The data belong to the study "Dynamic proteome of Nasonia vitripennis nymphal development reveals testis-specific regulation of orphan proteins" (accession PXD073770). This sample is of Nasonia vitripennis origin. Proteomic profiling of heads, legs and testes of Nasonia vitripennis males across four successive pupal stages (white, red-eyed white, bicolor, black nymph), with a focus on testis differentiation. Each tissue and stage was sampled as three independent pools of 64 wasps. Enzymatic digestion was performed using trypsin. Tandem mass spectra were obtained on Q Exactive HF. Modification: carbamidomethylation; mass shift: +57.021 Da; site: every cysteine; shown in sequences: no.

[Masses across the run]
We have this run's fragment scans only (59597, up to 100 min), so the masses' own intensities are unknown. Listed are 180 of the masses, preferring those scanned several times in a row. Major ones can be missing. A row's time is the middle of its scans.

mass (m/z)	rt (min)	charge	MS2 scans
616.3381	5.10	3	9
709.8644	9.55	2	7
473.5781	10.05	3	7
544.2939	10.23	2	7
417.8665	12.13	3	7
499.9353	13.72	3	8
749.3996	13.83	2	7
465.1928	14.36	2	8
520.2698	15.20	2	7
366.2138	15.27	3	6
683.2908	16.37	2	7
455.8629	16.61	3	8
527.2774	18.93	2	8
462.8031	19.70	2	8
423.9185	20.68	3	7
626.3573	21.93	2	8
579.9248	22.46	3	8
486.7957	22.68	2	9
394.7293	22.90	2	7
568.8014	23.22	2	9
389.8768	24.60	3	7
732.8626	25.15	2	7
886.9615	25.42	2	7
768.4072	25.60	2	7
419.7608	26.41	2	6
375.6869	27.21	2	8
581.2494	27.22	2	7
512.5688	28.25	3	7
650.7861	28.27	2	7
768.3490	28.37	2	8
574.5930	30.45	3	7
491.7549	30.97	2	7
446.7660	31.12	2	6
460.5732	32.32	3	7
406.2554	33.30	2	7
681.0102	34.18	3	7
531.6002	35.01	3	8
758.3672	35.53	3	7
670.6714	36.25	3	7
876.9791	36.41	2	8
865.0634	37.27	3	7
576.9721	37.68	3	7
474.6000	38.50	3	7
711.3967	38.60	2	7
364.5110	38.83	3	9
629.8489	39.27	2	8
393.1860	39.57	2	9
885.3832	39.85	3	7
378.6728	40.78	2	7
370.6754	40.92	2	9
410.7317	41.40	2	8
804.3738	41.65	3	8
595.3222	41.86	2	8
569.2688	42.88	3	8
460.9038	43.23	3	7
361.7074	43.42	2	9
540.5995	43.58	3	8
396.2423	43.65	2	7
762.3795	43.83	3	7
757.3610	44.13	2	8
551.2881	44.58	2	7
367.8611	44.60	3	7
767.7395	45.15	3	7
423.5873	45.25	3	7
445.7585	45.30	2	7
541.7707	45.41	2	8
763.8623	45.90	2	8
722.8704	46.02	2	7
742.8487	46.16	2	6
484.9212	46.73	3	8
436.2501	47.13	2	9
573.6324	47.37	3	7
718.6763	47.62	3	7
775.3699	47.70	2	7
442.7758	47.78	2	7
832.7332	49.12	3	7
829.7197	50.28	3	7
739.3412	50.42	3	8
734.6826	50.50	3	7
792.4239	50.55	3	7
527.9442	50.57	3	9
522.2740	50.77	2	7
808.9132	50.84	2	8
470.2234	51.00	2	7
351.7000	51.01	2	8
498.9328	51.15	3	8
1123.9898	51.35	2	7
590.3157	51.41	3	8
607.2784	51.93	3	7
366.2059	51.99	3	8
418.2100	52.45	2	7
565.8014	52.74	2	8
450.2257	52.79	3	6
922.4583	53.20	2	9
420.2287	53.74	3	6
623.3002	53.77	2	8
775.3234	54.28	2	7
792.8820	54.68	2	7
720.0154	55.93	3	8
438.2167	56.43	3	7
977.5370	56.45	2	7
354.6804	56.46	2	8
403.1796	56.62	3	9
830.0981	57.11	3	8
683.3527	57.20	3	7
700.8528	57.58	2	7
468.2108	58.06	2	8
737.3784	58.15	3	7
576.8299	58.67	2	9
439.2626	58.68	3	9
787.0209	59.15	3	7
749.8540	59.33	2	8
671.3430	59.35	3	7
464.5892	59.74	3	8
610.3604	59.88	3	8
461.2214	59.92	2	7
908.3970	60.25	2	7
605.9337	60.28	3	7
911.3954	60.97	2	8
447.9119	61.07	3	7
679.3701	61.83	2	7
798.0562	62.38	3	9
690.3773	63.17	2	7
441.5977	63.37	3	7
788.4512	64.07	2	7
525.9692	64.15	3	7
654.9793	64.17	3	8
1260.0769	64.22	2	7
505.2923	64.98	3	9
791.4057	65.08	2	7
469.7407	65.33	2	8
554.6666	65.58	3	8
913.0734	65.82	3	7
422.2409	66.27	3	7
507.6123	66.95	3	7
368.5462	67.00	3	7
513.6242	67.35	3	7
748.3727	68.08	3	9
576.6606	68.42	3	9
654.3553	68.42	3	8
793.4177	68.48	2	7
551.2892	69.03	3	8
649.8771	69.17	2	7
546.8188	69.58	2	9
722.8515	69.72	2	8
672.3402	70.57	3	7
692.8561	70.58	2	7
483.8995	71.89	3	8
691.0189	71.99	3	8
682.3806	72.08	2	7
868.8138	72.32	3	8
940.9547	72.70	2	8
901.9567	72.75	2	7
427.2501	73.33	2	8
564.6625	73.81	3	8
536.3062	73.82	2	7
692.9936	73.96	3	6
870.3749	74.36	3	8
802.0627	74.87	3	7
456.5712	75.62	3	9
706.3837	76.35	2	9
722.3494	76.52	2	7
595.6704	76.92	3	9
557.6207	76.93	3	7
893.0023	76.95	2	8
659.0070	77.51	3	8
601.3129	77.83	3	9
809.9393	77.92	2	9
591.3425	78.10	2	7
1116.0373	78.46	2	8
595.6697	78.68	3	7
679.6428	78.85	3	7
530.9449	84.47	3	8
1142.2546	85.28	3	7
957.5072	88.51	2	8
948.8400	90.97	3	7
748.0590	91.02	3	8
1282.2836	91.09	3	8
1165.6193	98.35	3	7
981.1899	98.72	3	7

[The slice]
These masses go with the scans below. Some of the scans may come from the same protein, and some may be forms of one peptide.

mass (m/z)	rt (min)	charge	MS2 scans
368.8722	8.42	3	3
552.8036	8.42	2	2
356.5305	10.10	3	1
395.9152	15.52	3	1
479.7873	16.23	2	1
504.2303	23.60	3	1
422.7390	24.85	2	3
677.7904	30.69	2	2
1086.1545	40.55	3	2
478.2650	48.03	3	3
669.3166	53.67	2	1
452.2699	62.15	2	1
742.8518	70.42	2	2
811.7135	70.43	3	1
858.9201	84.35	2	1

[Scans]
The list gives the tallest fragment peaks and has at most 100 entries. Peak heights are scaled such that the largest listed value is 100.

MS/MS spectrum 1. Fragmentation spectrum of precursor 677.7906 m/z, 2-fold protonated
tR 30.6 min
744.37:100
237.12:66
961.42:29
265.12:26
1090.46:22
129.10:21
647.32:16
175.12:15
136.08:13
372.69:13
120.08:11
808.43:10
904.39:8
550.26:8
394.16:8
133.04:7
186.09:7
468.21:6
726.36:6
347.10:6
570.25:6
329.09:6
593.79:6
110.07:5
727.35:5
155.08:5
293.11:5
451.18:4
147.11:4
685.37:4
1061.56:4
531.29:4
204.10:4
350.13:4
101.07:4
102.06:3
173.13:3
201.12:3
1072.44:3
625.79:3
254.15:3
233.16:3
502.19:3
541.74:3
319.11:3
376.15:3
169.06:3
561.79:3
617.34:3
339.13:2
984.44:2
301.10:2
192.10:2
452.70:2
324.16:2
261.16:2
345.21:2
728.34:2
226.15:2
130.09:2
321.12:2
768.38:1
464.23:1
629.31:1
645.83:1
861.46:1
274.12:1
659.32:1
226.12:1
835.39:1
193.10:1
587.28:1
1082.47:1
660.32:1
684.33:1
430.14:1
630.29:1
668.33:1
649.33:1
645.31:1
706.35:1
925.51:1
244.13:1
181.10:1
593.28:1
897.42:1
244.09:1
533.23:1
Fragment matches:
102.06 → Imm-E
133.04 → Imm-C(cam)
136.08 → Imm-Y
175.12 → y1
237.12 → a2
265.12 → b2
293.11 → int YE
324.16 → y5²⁺
329.09 → int EGC-H2O
347.10 → int EGC
350.13 → int YEG
372.69 → y6²⁺
376.15 → b3-H2O
394.16 → b3
451.18 → b4
452.70 → y7²⁺
533.23 → y4-NH3
550.26 → y4
570.25 → int PPPYD
629.31 → y5-H2O
630.29 → y5-NH3
647.32 → y5
726.36 → y6-H2O
744.37 → y6
904.39 → y7
961.42 → y8
1072.44 → y9-H2O
1090.46 → y9
Assignment: TYEGCPPPYDR (very high, 99%)
From: Large ribosomal subunit protein uL13 (100118263, A0A7M7LRT6)

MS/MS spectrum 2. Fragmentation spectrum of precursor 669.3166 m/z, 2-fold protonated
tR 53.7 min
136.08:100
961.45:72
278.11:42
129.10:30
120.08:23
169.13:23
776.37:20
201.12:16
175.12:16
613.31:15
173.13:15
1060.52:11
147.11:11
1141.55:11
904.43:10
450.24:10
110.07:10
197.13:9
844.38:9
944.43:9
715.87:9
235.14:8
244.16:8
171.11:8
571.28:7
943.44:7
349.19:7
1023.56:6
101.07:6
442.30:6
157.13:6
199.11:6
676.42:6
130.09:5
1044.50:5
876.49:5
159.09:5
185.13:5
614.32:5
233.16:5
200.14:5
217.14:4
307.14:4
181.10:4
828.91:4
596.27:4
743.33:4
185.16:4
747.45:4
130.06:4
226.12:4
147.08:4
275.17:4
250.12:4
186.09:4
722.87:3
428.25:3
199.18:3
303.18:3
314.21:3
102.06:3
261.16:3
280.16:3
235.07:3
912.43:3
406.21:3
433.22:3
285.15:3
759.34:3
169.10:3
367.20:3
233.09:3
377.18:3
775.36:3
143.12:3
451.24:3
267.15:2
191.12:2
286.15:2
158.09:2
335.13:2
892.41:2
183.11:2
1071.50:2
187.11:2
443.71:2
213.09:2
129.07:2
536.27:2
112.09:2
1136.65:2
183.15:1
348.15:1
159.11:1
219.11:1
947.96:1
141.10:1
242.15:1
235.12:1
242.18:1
Fragment matches:
101.07 → Imm-Q
112.09 → Imm-R-NH3
120.08 → Imm-F
136.08 → Imm-Y
158.09 → y1-NH3
175.12 → y1
186.09 → int GQ
250.12 → a3
278.11 → b3
285.15 → int VGQ
286.15 → y2-NH3
303.18 → y2
349.19 → a4
377.18 → b4
433.22 → y3-NH3
450.24 → y3
613.31 → y4
759.34 → y5-NH3
776.37 → y5
904.43 → y6
944.43 → y7-NH3
961.45 → y7
1060.52 → y8
Assignment: GGYVGQYYFQR (very high, 99%)
From: E2 NEDD8-conjugating enzyme (A0A7M7T979)
Looks chimeric with: PVPTVTFNDGYK/2 at m/z 669.34, with y1 147.11, b2 197.13, y3 367.20, y6 743.33, y7 844.38, y9 1044.50, y10 1141.55

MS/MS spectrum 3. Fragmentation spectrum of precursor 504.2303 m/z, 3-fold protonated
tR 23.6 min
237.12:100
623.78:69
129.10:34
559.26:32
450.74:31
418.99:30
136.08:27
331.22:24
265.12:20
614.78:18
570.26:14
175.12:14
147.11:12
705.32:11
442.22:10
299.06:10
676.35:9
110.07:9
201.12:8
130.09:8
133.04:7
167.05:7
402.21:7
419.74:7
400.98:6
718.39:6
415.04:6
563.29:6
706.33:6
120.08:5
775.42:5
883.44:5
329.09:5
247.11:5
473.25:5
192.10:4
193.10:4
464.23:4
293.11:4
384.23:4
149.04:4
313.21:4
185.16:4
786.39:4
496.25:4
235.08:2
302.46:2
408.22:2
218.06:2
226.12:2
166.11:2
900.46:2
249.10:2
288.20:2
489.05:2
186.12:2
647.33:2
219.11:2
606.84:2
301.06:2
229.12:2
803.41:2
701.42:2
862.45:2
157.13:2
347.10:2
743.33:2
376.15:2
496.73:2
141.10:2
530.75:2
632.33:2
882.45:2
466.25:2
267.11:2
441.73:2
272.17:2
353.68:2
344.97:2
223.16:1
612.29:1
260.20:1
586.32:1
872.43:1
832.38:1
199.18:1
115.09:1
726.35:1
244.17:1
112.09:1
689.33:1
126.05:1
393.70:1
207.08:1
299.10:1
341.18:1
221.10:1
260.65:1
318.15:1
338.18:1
Against scan 1, the neutral mass is about 156.10 Da heavier. The peaks in common include that scan's b2 and y1. Shifted by that mass, divided by the ion's charge: scan 1's y5 to 803.41 (y6 here), y5²⁺ to 402.21 (y6²⁺ here), y6 to 900.46 (y7 here), y6²⁺ to 450.74 (y7²⁺ here), y7²⁺ to 530.75 (y8²⁺ here).
Fragment matches:
112.09 → Imm-R-NH3
133.04 → Imm-C(cam)
136.08 → Imm-Y
166.11 → y2²⁺
175.12 → y1
218.06 → int GC
237.12 → a2
247.11 → b2-H2O
265.12 → b2
293.11 → int YE
313.21 → y2-H2O
329.09 → int EGC-H2O
331.22 → y2
347.10 → int EGC
376.15 → b3-H2O
393.70 → y6-NH3²⁺
402.21 → y6²⁺
441.73 → y7-H2O²⁺
442.22 → y7-NH3²⁺
450.74 → y7²⁺
530.75 → y8²⁺
559.26 → y9²⁺
570.26 → int PPPYD
614.78 → y10-H2O²⁺
623.78 → y10²⁺
689.33 → y5-NH3
705.32 → y11²⁺
726.35 → int PPPYDR
786.39 → y6-NH3
803.41 → y6
882.45 → y7-H2O
883.44 → y7-NH3
900.46 → y7
Assignment: TYEGCPPPYDRR (very high, 99%)
From: Large ribosomal subunit protein uL13 (100118263, A0A7M7LRT6)

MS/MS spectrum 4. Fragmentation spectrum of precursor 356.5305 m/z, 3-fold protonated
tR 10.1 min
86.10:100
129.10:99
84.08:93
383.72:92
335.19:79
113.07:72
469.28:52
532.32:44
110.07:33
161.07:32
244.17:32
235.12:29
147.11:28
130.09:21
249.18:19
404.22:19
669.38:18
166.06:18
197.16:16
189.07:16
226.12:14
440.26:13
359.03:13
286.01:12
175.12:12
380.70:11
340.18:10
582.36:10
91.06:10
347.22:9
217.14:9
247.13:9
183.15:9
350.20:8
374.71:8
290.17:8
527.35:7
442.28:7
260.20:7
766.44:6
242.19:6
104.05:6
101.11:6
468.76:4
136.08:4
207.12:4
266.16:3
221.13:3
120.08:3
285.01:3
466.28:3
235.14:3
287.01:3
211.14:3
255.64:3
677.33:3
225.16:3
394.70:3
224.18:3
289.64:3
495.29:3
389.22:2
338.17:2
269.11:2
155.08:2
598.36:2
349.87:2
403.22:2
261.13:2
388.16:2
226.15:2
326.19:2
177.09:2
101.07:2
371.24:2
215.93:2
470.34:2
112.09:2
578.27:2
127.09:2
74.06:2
Fragment matches:
74.06 → Imm-T
84.08 → Imm-K-NH3
86.10 → Imm-L/I
101.07 → Imm-Q
101.11 → Imm-K
104.05 → Imm-M
110.07 → Imm-H
112.09 → Imm-R-NH3
161.07 → a2
175.12 → y1
189.07 → b2
326.19 → y5-H2O²⁺
335.19 → y5²⁺
374.71 → y6-H2O²⁺
383.72 → y6²⁺
404.22 → y3
440.26 → y7²⁺
532.32 → y4
669.38 → y5
766.44 → y6
Assignment: GMIPHKTQR (very high, 99%)
From: Large ribosomal subunit protein uL13 (100118263, A0A7M7LRT6)

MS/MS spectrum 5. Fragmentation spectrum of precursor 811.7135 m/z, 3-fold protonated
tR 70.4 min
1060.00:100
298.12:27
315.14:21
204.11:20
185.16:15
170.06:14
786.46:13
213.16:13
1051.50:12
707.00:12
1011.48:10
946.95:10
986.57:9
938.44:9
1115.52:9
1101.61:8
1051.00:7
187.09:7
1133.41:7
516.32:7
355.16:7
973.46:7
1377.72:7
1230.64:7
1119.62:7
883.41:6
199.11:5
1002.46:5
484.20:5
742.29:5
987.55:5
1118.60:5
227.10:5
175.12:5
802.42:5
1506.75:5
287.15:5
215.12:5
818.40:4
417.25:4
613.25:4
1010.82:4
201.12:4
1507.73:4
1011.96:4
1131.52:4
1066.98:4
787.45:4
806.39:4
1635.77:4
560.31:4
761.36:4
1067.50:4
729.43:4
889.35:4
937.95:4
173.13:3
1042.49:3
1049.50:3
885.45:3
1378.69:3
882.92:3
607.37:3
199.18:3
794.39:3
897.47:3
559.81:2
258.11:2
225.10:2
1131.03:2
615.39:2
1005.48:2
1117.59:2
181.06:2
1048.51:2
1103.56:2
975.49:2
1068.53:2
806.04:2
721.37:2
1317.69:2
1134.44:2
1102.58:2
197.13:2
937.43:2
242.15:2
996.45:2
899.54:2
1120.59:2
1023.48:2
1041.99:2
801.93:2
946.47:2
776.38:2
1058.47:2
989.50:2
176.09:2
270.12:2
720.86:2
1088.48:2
Fragment matches:
173.13 → int SL-CO
199.11 → int PE-CO
201.12 → int SL
227.10 → int PE
258.11 → int EQ
287.15 → a2
298.12 → b2-NH3
315.14 → b2
355.16 → int QPE
417.25 → y3
484.20 → int PEQE
516.32 → y4
613.25 → int PEQEE
615.39 → y5
707.00 → y18³⁺
729.43 → y6
742.29 → int PEQEEE
786.46 → y7
806.04 → parent-NH3³⁺
818.40 → y14²⁺
882.92 → y15²⁺
883.41 → y15²⁺ M+1
899.54 → y8
937.95 → y16-H2O²⁺
938.44 → y16-NH3²⁺
946.95 → y16²⁺
986.57 → y9
1002.46 → y17-H2O²⁺
1011.48 → y17²⁺
1051.00 → y18-H2O²⁺
1051.50 → y18-NH3²⁺
1060.00 → y18²⁺
1101.61 → y10
1115.52 → y19-NH3²⁺
1230.64 → y11
1377.72 → y12
1506.75 → y13
1635.77 → y14
Assignment: WQPEQEEEFEDSLGNVVNRK (very high, 99%)
From: Matrin-type domain-containing protein (100121747, A0A7M7G6S8)

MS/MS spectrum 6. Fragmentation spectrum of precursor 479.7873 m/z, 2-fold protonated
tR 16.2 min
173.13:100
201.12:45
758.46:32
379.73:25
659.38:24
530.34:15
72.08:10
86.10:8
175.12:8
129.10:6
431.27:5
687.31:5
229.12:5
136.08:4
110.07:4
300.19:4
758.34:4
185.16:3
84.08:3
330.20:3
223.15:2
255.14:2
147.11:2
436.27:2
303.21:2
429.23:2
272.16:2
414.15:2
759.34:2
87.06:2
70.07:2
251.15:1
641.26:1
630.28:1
Fragment matches:
72.08 → Imm-V
84.08 → Imm-K-NH3
86.10 → Imm-L/I
173.13 → a2
175.12 → y1
201.12 → b2
229.12 → int VE
300.19 → b3
303.21 → y2
330.20 → y5²⁺
379.73 → y6²⁺
429.23 → b4
431.27 → y3
436.27 → y7²⁺
530.34 → y4
659.38 → y5
758.46 → y6
Assignment: SIVEVQKR (very high, 99%)
From: Large ribosomal subunit protein uL13 (100118263, A0A7M7LRT6)

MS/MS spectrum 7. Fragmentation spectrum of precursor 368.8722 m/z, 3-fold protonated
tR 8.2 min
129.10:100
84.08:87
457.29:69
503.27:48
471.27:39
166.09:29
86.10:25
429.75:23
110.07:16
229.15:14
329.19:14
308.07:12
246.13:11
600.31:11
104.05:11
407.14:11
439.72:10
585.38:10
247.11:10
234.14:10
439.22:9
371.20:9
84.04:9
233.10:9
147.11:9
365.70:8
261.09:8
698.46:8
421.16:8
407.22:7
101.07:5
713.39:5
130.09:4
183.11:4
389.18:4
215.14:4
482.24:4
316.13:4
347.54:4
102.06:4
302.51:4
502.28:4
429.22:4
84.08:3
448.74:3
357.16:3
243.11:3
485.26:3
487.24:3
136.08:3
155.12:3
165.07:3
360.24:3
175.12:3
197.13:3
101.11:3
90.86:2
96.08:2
Fragment matches:
84.08 → Imm-K-NH3
86.10 → Imm-L/I
101.11 → Imm-K
104.05 → Imm-M
129.10 → y1-H2O
130.09 → y1-NH3
147.11 → y1
183.11 → b2-CH4SO
229.15 → y4²⁺
247.11 → b2
347.54 → parent-CH4SO³⁺
360.24 → y3
407.14 → b3
421.16 → int M[+15.9949]CL
429.75 → y7²⁺
457.29 → y4
471.27 → y8-CH4SO²⁺
503.27 → y8²⁺
585.38 → y5
698.46 → y6
Assignment: VM[+15.9949]CLKPGRK (very high, 99%)
From: Large ribosomal subunit protein uL13 (100118263, A0A7M7LRT6)
Looks chimeric with: KMEITQHSK/3 at m/z 367.86, with y2 234.14, y3 371.20, b3 389.18, y5 600.31, y6 713.39

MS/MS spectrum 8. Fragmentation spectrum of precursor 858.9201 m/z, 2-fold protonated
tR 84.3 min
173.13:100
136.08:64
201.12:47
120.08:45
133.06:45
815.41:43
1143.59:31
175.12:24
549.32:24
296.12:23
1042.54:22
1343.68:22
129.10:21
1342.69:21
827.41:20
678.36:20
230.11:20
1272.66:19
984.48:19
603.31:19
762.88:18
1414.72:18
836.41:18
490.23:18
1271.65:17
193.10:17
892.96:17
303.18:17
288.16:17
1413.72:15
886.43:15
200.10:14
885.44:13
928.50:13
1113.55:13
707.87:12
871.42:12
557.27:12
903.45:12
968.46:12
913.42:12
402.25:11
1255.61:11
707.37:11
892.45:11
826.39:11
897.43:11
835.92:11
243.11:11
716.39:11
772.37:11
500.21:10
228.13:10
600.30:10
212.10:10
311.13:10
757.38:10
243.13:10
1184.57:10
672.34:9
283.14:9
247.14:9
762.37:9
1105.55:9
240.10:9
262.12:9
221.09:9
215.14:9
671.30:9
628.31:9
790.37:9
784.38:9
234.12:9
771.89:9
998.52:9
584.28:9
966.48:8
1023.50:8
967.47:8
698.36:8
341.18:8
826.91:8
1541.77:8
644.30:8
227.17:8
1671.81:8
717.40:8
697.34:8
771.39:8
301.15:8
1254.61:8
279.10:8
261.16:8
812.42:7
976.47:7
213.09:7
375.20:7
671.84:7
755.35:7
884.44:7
Fragment matches:
120.08 → Imm-F
133.06 → y1
136.08 → Imm-Y
212.10 → b2-H2O
213.09 → b2-NH3
230.11 → b2
279.10 → y2-NH3
283.14 → b3-H2O
296.12 → y2
301.15 → b3
490.23 → int PYTQ
500.21 → y4
603.31 → int PYTQI
644.30 → b6-H2O
716.39 → int PYTQII
762.37 → a7
772.37 → b7-H2O
790.37 → b7
885.44 → b8-H2O
886.43 → b8-NH3
903.45 → b8
998.52 → b9-H2O
1113.55 → b10-NH3
Assignment: QTAPYTQIINSFGYN (high, 90%)
From: Large ribosomal subunit protein uL13 (100118263, A0A7M7LRT6)

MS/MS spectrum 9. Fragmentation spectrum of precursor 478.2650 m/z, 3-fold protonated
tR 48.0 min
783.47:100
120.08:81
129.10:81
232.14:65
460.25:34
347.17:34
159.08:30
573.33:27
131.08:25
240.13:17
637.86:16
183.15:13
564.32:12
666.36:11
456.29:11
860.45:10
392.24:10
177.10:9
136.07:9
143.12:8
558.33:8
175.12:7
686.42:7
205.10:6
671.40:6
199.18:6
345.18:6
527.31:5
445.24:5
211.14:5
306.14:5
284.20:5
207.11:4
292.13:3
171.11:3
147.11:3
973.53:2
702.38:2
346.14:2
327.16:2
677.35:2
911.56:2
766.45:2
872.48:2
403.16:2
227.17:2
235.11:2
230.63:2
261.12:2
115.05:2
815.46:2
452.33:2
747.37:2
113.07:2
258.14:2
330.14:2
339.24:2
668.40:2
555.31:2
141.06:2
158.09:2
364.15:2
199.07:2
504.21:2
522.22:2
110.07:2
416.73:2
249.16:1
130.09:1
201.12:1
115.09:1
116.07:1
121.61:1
Fragment matches:
120.08 → Imm-F
131.08 → a2
141.06 → b2-H2O
158.09 → y1-NH3
159.08 → b2
175.12 → y1
177.10 → int GF-CO
183.15 → int PI-CO
199.18 → int IL-CO
205.10 → int GF
207.11 → int FS-CO
211.14 → int PI
227.17 → int IL
230.63 → y4²⁺
232.14 → y2
235.11 → int FS
240.13 → int EK-H2O
258.14 → int EK
292.13 → int GFS
306.14 → b3
330.14 → y3-NH3
339.24 → int KPI
345.18 → int SEK
346.14 → int FSE-H2O
347.17 → y3
364.15 → int FSE
392.24 → y7²⁺
452.33 → int KPIL
456.29 → y8²⁺
460.25 → y4
504.21 → b5-H2O
522.22 → b5
564.32 → y10²⁺
573.33 → y5
637.86 → y11²⁺
666.36 → y12²⁺
686.42 → y6
747.37 → b7
766.45 → y7-NH3
783.47 → y7
860.45 → b8
911.56 → y8
973.53 → b9
Assignment: TGFSEKPILIDGR (very high, 99%)
From: Large ribosomal subunit protein uL13 (100118263, A0A7M7LRT6)

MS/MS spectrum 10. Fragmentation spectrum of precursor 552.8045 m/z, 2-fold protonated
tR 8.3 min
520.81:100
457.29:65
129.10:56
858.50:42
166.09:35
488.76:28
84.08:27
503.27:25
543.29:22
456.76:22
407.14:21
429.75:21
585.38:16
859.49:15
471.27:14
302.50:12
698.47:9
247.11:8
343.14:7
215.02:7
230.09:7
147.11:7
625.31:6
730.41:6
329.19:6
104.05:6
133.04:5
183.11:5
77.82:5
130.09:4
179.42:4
Same neutral mass as scan 7, in a different charge state and at about the same time. Recurring here: scan 7's b2, b3, y1, y4, y5, y6, y7²⁺ and y8²⁺.
Fragment matches:
84.08 → Imm-K-NH3
104.05 → Imm-M
129.10 → y1-H2O
130.09 → y1-NH3
133.04 → Imm-C(cam)
147.11 → y1
183.11 → b2-CH4SO
247.11 → b2
343.14 → b3-CH4SO
407.14 → b3
429.75 → y7²⁺
457.29 → y4
471.27 → y8-CH4SO²⁺
503.27 → y8²⁺
520.81 → parent-CH4SO²⁺
585.38 → y5
698.47 → y6
858.50 → y7
Assignment: VM[+15.9949]CLKPGRK (very high, 99%)
From: Large ribosomal subunit protein uL13 (100118263, A0A7M7LRT6)

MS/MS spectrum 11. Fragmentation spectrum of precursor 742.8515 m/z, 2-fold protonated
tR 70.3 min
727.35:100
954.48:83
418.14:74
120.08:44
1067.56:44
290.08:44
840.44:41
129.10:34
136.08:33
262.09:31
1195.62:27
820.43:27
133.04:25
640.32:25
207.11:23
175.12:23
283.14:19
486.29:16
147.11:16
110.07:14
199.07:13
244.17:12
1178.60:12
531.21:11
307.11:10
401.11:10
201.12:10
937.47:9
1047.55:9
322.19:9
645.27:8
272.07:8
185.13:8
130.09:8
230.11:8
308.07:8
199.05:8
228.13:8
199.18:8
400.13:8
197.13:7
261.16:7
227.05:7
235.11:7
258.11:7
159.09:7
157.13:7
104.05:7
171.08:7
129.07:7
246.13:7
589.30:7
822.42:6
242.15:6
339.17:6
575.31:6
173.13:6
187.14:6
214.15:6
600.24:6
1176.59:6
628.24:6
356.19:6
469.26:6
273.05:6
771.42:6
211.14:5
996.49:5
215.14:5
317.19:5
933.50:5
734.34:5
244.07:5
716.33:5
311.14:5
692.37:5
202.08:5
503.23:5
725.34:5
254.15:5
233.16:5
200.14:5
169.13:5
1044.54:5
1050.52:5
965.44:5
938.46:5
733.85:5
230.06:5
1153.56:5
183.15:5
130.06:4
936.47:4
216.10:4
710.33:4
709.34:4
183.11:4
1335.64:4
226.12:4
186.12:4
Fragment matches:
120.08 → Imm-F
133.04 → a1
173.13 → int IS-CO
175.12 → y1
183.11 → int IS-H2O
200.14 → int LN-CO
201.12 → int IS
214.15 → int QL-CO
228.13 → int LN
230.11 → int EQ-CO
242.15 → int QL
258.11 → int EQ
262.09 → a2
272.07 → b2-H2O
290.08 → b2
322.19 → y2
356.19 → int QLN
400.13 → b3-H2O
401.11 → b3-NH3
418.14 → b3
469.26 → y3
589.30 → y10-H2O²⁺
628.24 → b5-NH3
640.32 → y5
645.27 → b5
709.34 → y6-H2O
727.35 → y6
822.42 → y7-H2O
840.44 → y7
936.47 → y8-H2O
954.48 → y8
1067.56 → y9
1178.60 → y10-NH3
1195.62 → y10
Assignment: CEQLNISGNFFR (very high, 99%)
From: Large ribosomal subunit protein uL13 (100118263, A0A7M7LRT6)

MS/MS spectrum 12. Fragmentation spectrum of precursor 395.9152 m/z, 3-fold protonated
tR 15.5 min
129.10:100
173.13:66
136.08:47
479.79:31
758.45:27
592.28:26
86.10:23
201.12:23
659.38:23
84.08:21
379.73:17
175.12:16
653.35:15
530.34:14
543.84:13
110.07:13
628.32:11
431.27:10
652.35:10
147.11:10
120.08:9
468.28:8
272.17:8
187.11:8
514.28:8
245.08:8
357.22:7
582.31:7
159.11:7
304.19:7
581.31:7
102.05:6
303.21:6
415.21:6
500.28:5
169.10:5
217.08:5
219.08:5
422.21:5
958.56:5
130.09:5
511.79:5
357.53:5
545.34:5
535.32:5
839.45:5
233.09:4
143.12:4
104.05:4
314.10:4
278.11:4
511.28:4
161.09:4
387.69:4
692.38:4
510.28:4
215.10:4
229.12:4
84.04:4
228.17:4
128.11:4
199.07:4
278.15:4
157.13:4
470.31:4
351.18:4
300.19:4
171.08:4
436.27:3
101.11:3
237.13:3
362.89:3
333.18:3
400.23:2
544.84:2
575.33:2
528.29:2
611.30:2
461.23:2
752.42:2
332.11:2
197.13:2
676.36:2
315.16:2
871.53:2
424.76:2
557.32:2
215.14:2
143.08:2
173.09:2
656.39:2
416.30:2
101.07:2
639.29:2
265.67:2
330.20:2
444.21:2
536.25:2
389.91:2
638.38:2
Compared with scan 6, the neutral mass is about 227.16 Da heavier. Recurring here: that scan's y2, y3, y4, y5, y5²⁺, y6, y6²⁺ and y7²⁺.
Fragment matches:
84.04 → Imm-E-H2O
84.08 → Imm-K-NH3
86.10 → Imm-L/I
101.07 → Imm-Q
101.11 → Imm-K
102.05 → Imm-E
175.12 → y1
228.17 → b2
265.67 → y4²⁺
300.19 → int SIV
303.21 → y2
330.20 → y5²⁺
362.89 → y9³⁺
379.73 → y6²⁺
389.91 → parent-H2O³⁺
431.27 → y3
436.27 → y7²⁺
479.79 → y8²⁺
530.34 → y4
535.32 → y9-NH3²⁺
543.84 → y9²⁺
659.38 → y5
758.45 → y6
871.53 → y7
958.56 → y8
Assignment: VKSIVEVQKR (very high, 99%)
From: Large ribosomal subunit protein uL13 (100118263, A0A7M7LRT6)

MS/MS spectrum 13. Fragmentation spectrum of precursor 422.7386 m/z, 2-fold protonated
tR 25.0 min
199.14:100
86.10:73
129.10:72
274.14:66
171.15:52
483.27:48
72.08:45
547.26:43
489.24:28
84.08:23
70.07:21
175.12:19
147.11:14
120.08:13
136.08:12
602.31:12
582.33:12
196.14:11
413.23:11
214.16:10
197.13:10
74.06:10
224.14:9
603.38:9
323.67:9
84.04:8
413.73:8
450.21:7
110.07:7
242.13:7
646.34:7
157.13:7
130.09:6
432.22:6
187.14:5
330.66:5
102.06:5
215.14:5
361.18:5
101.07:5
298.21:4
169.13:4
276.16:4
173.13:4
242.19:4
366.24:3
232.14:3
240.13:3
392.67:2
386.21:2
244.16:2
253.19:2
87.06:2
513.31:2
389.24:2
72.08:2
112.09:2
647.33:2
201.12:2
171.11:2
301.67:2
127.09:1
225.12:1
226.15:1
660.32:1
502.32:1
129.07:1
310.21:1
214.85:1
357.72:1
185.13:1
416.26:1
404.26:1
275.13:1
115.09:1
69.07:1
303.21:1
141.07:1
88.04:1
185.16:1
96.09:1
Fragment matches:
70.07 → Imm-P
72.08 → Imm-V
101.07 → int GA-CO
112.09 → Imm-R-NH3
129.07 → int GA
169.13 → int VP-CO
171.15 → a2
175.12 → y1
197.13 → int VP
199.14 → b2
274.14 → y5²⁺
298.21 → b3
323.67 → y6²⁺
386.21 → y4-CH4SO
450.21 → y4
483.27 → y5-CH4SO
547.26 → y5
582.33 → y6-CH4SO
646.34 → y6
Assignment: VVVPGAM[+15.9949]R (high, 95%)
From: Large ribosomal subunit protein uL13 (100118263, A0A7M7LRT6)

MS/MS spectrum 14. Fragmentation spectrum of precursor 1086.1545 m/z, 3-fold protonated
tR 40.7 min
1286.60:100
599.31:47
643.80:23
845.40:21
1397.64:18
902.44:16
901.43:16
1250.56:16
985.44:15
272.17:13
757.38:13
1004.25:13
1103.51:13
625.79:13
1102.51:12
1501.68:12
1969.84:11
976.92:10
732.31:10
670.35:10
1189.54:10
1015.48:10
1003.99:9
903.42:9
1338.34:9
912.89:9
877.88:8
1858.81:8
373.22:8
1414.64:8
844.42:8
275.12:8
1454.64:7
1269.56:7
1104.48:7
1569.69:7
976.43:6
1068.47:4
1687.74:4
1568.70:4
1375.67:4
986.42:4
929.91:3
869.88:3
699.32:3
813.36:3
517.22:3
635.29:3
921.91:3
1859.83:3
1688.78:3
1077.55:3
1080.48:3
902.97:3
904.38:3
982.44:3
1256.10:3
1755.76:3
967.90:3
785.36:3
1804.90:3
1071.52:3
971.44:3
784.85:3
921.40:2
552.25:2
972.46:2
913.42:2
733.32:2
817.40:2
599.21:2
Fragment matches: -
Assignment: unassigned

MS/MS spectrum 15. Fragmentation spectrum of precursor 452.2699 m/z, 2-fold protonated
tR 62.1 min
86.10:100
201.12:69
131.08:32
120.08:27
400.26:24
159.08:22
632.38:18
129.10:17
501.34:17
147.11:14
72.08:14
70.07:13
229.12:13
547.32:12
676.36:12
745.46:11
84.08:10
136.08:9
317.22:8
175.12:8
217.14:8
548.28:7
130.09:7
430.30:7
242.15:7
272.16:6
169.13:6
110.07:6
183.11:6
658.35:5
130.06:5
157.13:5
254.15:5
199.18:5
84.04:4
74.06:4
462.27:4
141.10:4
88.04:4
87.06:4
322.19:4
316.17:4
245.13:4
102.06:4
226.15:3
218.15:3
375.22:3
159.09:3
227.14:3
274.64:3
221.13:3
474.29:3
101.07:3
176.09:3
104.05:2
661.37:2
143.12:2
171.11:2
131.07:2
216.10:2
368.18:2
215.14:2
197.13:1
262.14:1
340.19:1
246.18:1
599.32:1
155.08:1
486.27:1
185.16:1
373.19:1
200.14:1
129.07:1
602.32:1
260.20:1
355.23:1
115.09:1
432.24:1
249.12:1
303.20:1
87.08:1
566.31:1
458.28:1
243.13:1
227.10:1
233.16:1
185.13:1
Fragment matches:
84.08 → Imm-K-NH3
86.10 → Imm-L/I
104.05 → Imm-M
129.10 → y1-H2O
130.09 → y1-NH3
131.08 → a2
147.11 → y1
159.08 → b2
242.15 → int ALG
254.15 → b3-H2O
260.20 → y2
272.16 → b3
316.17 → int ALM
317.22 → y3
355.23 → int ALGL
430.30 → y4
501.34 → y5
632.38 → y6
745.46 → y7
Assignment: SALMALGLK (very high, 99%)
From: Matrin-type domain-containing protein (100121747, A0A7M7G6S8)

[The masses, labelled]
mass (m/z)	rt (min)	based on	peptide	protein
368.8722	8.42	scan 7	VM[+15.9949]CLKPGRK	Large ribosomal subunit protein uL13 (A0A7M7LRT6)
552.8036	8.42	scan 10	VM[+15.9949]CLKPGRK	Large ribosomal subunit protein uL13 (A0A7M7LRT6)
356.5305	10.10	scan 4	GMIPHKTQR	Large ribosomal subunit protein uL13 (A0A7M7LRT6)
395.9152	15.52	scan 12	VKSIVEVQKR	Large ribosomal subunit protein uL13 (A0A7M7LRT6)
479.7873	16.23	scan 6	SIVEVQKR	Large ribosomal subunit protein uL13 (A0A7M7LRT6)
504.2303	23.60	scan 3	TYEGCPPPYDRR	Large ribosomal subunit protein uL13 (A0A7M7LRT6)
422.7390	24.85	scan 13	VVVPGAM[+15.9949]R	Large ribosomal subunit protein uL13 (A0A7M7LRT6)
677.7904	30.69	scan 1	TYEGCPPPYDR	Large ribosomal subunit protein uL13 (A0A7M7LRT6)
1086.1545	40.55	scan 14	no label	-
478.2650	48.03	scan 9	TGFSEKPILIDGR	Large ribosomal subunit protein uL13 (A0A7M7LRT6)
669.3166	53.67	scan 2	GGYVGQYYFQR	E2 NEDD8-conjugating enzyme (A0A7M7T979)
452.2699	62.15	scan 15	SALMALGLK	Matrin-type domain-containing protein (A0A7M7G6S8)
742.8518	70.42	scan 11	CEQLNISGNFFR	Large ribosomal subunit protein uL13 (A0A7M7LRT6)
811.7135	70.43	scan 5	WQPEQEEEFEDSLGNVVNRK	Matrin-type domain-containing protein (A0A7M7G6S8)
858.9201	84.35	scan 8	QTAPYTQIINSFGYN	Large ribosomal subunit protein uL13 (A0A7M7LRT6)

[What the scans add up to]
- Scans 1, 3, 4, 6, 7, 8, 9, 10, 11, 12 and 13: 10 peptides of Large ribosomal subunit protein uL13 (100118263, A0A7M7LRT6). These scans cover residues 2-14, 40-51, 88-96, 106-117, 120-136, 164-173 and 190-204 of its 204 residues.
- Scans 5 and 15: 2 peptides of Matrin-type domain-containing protein (100121747, A0A7M7G6S8). These scans cover residues 265-273 and 470-489 of its 500 residues.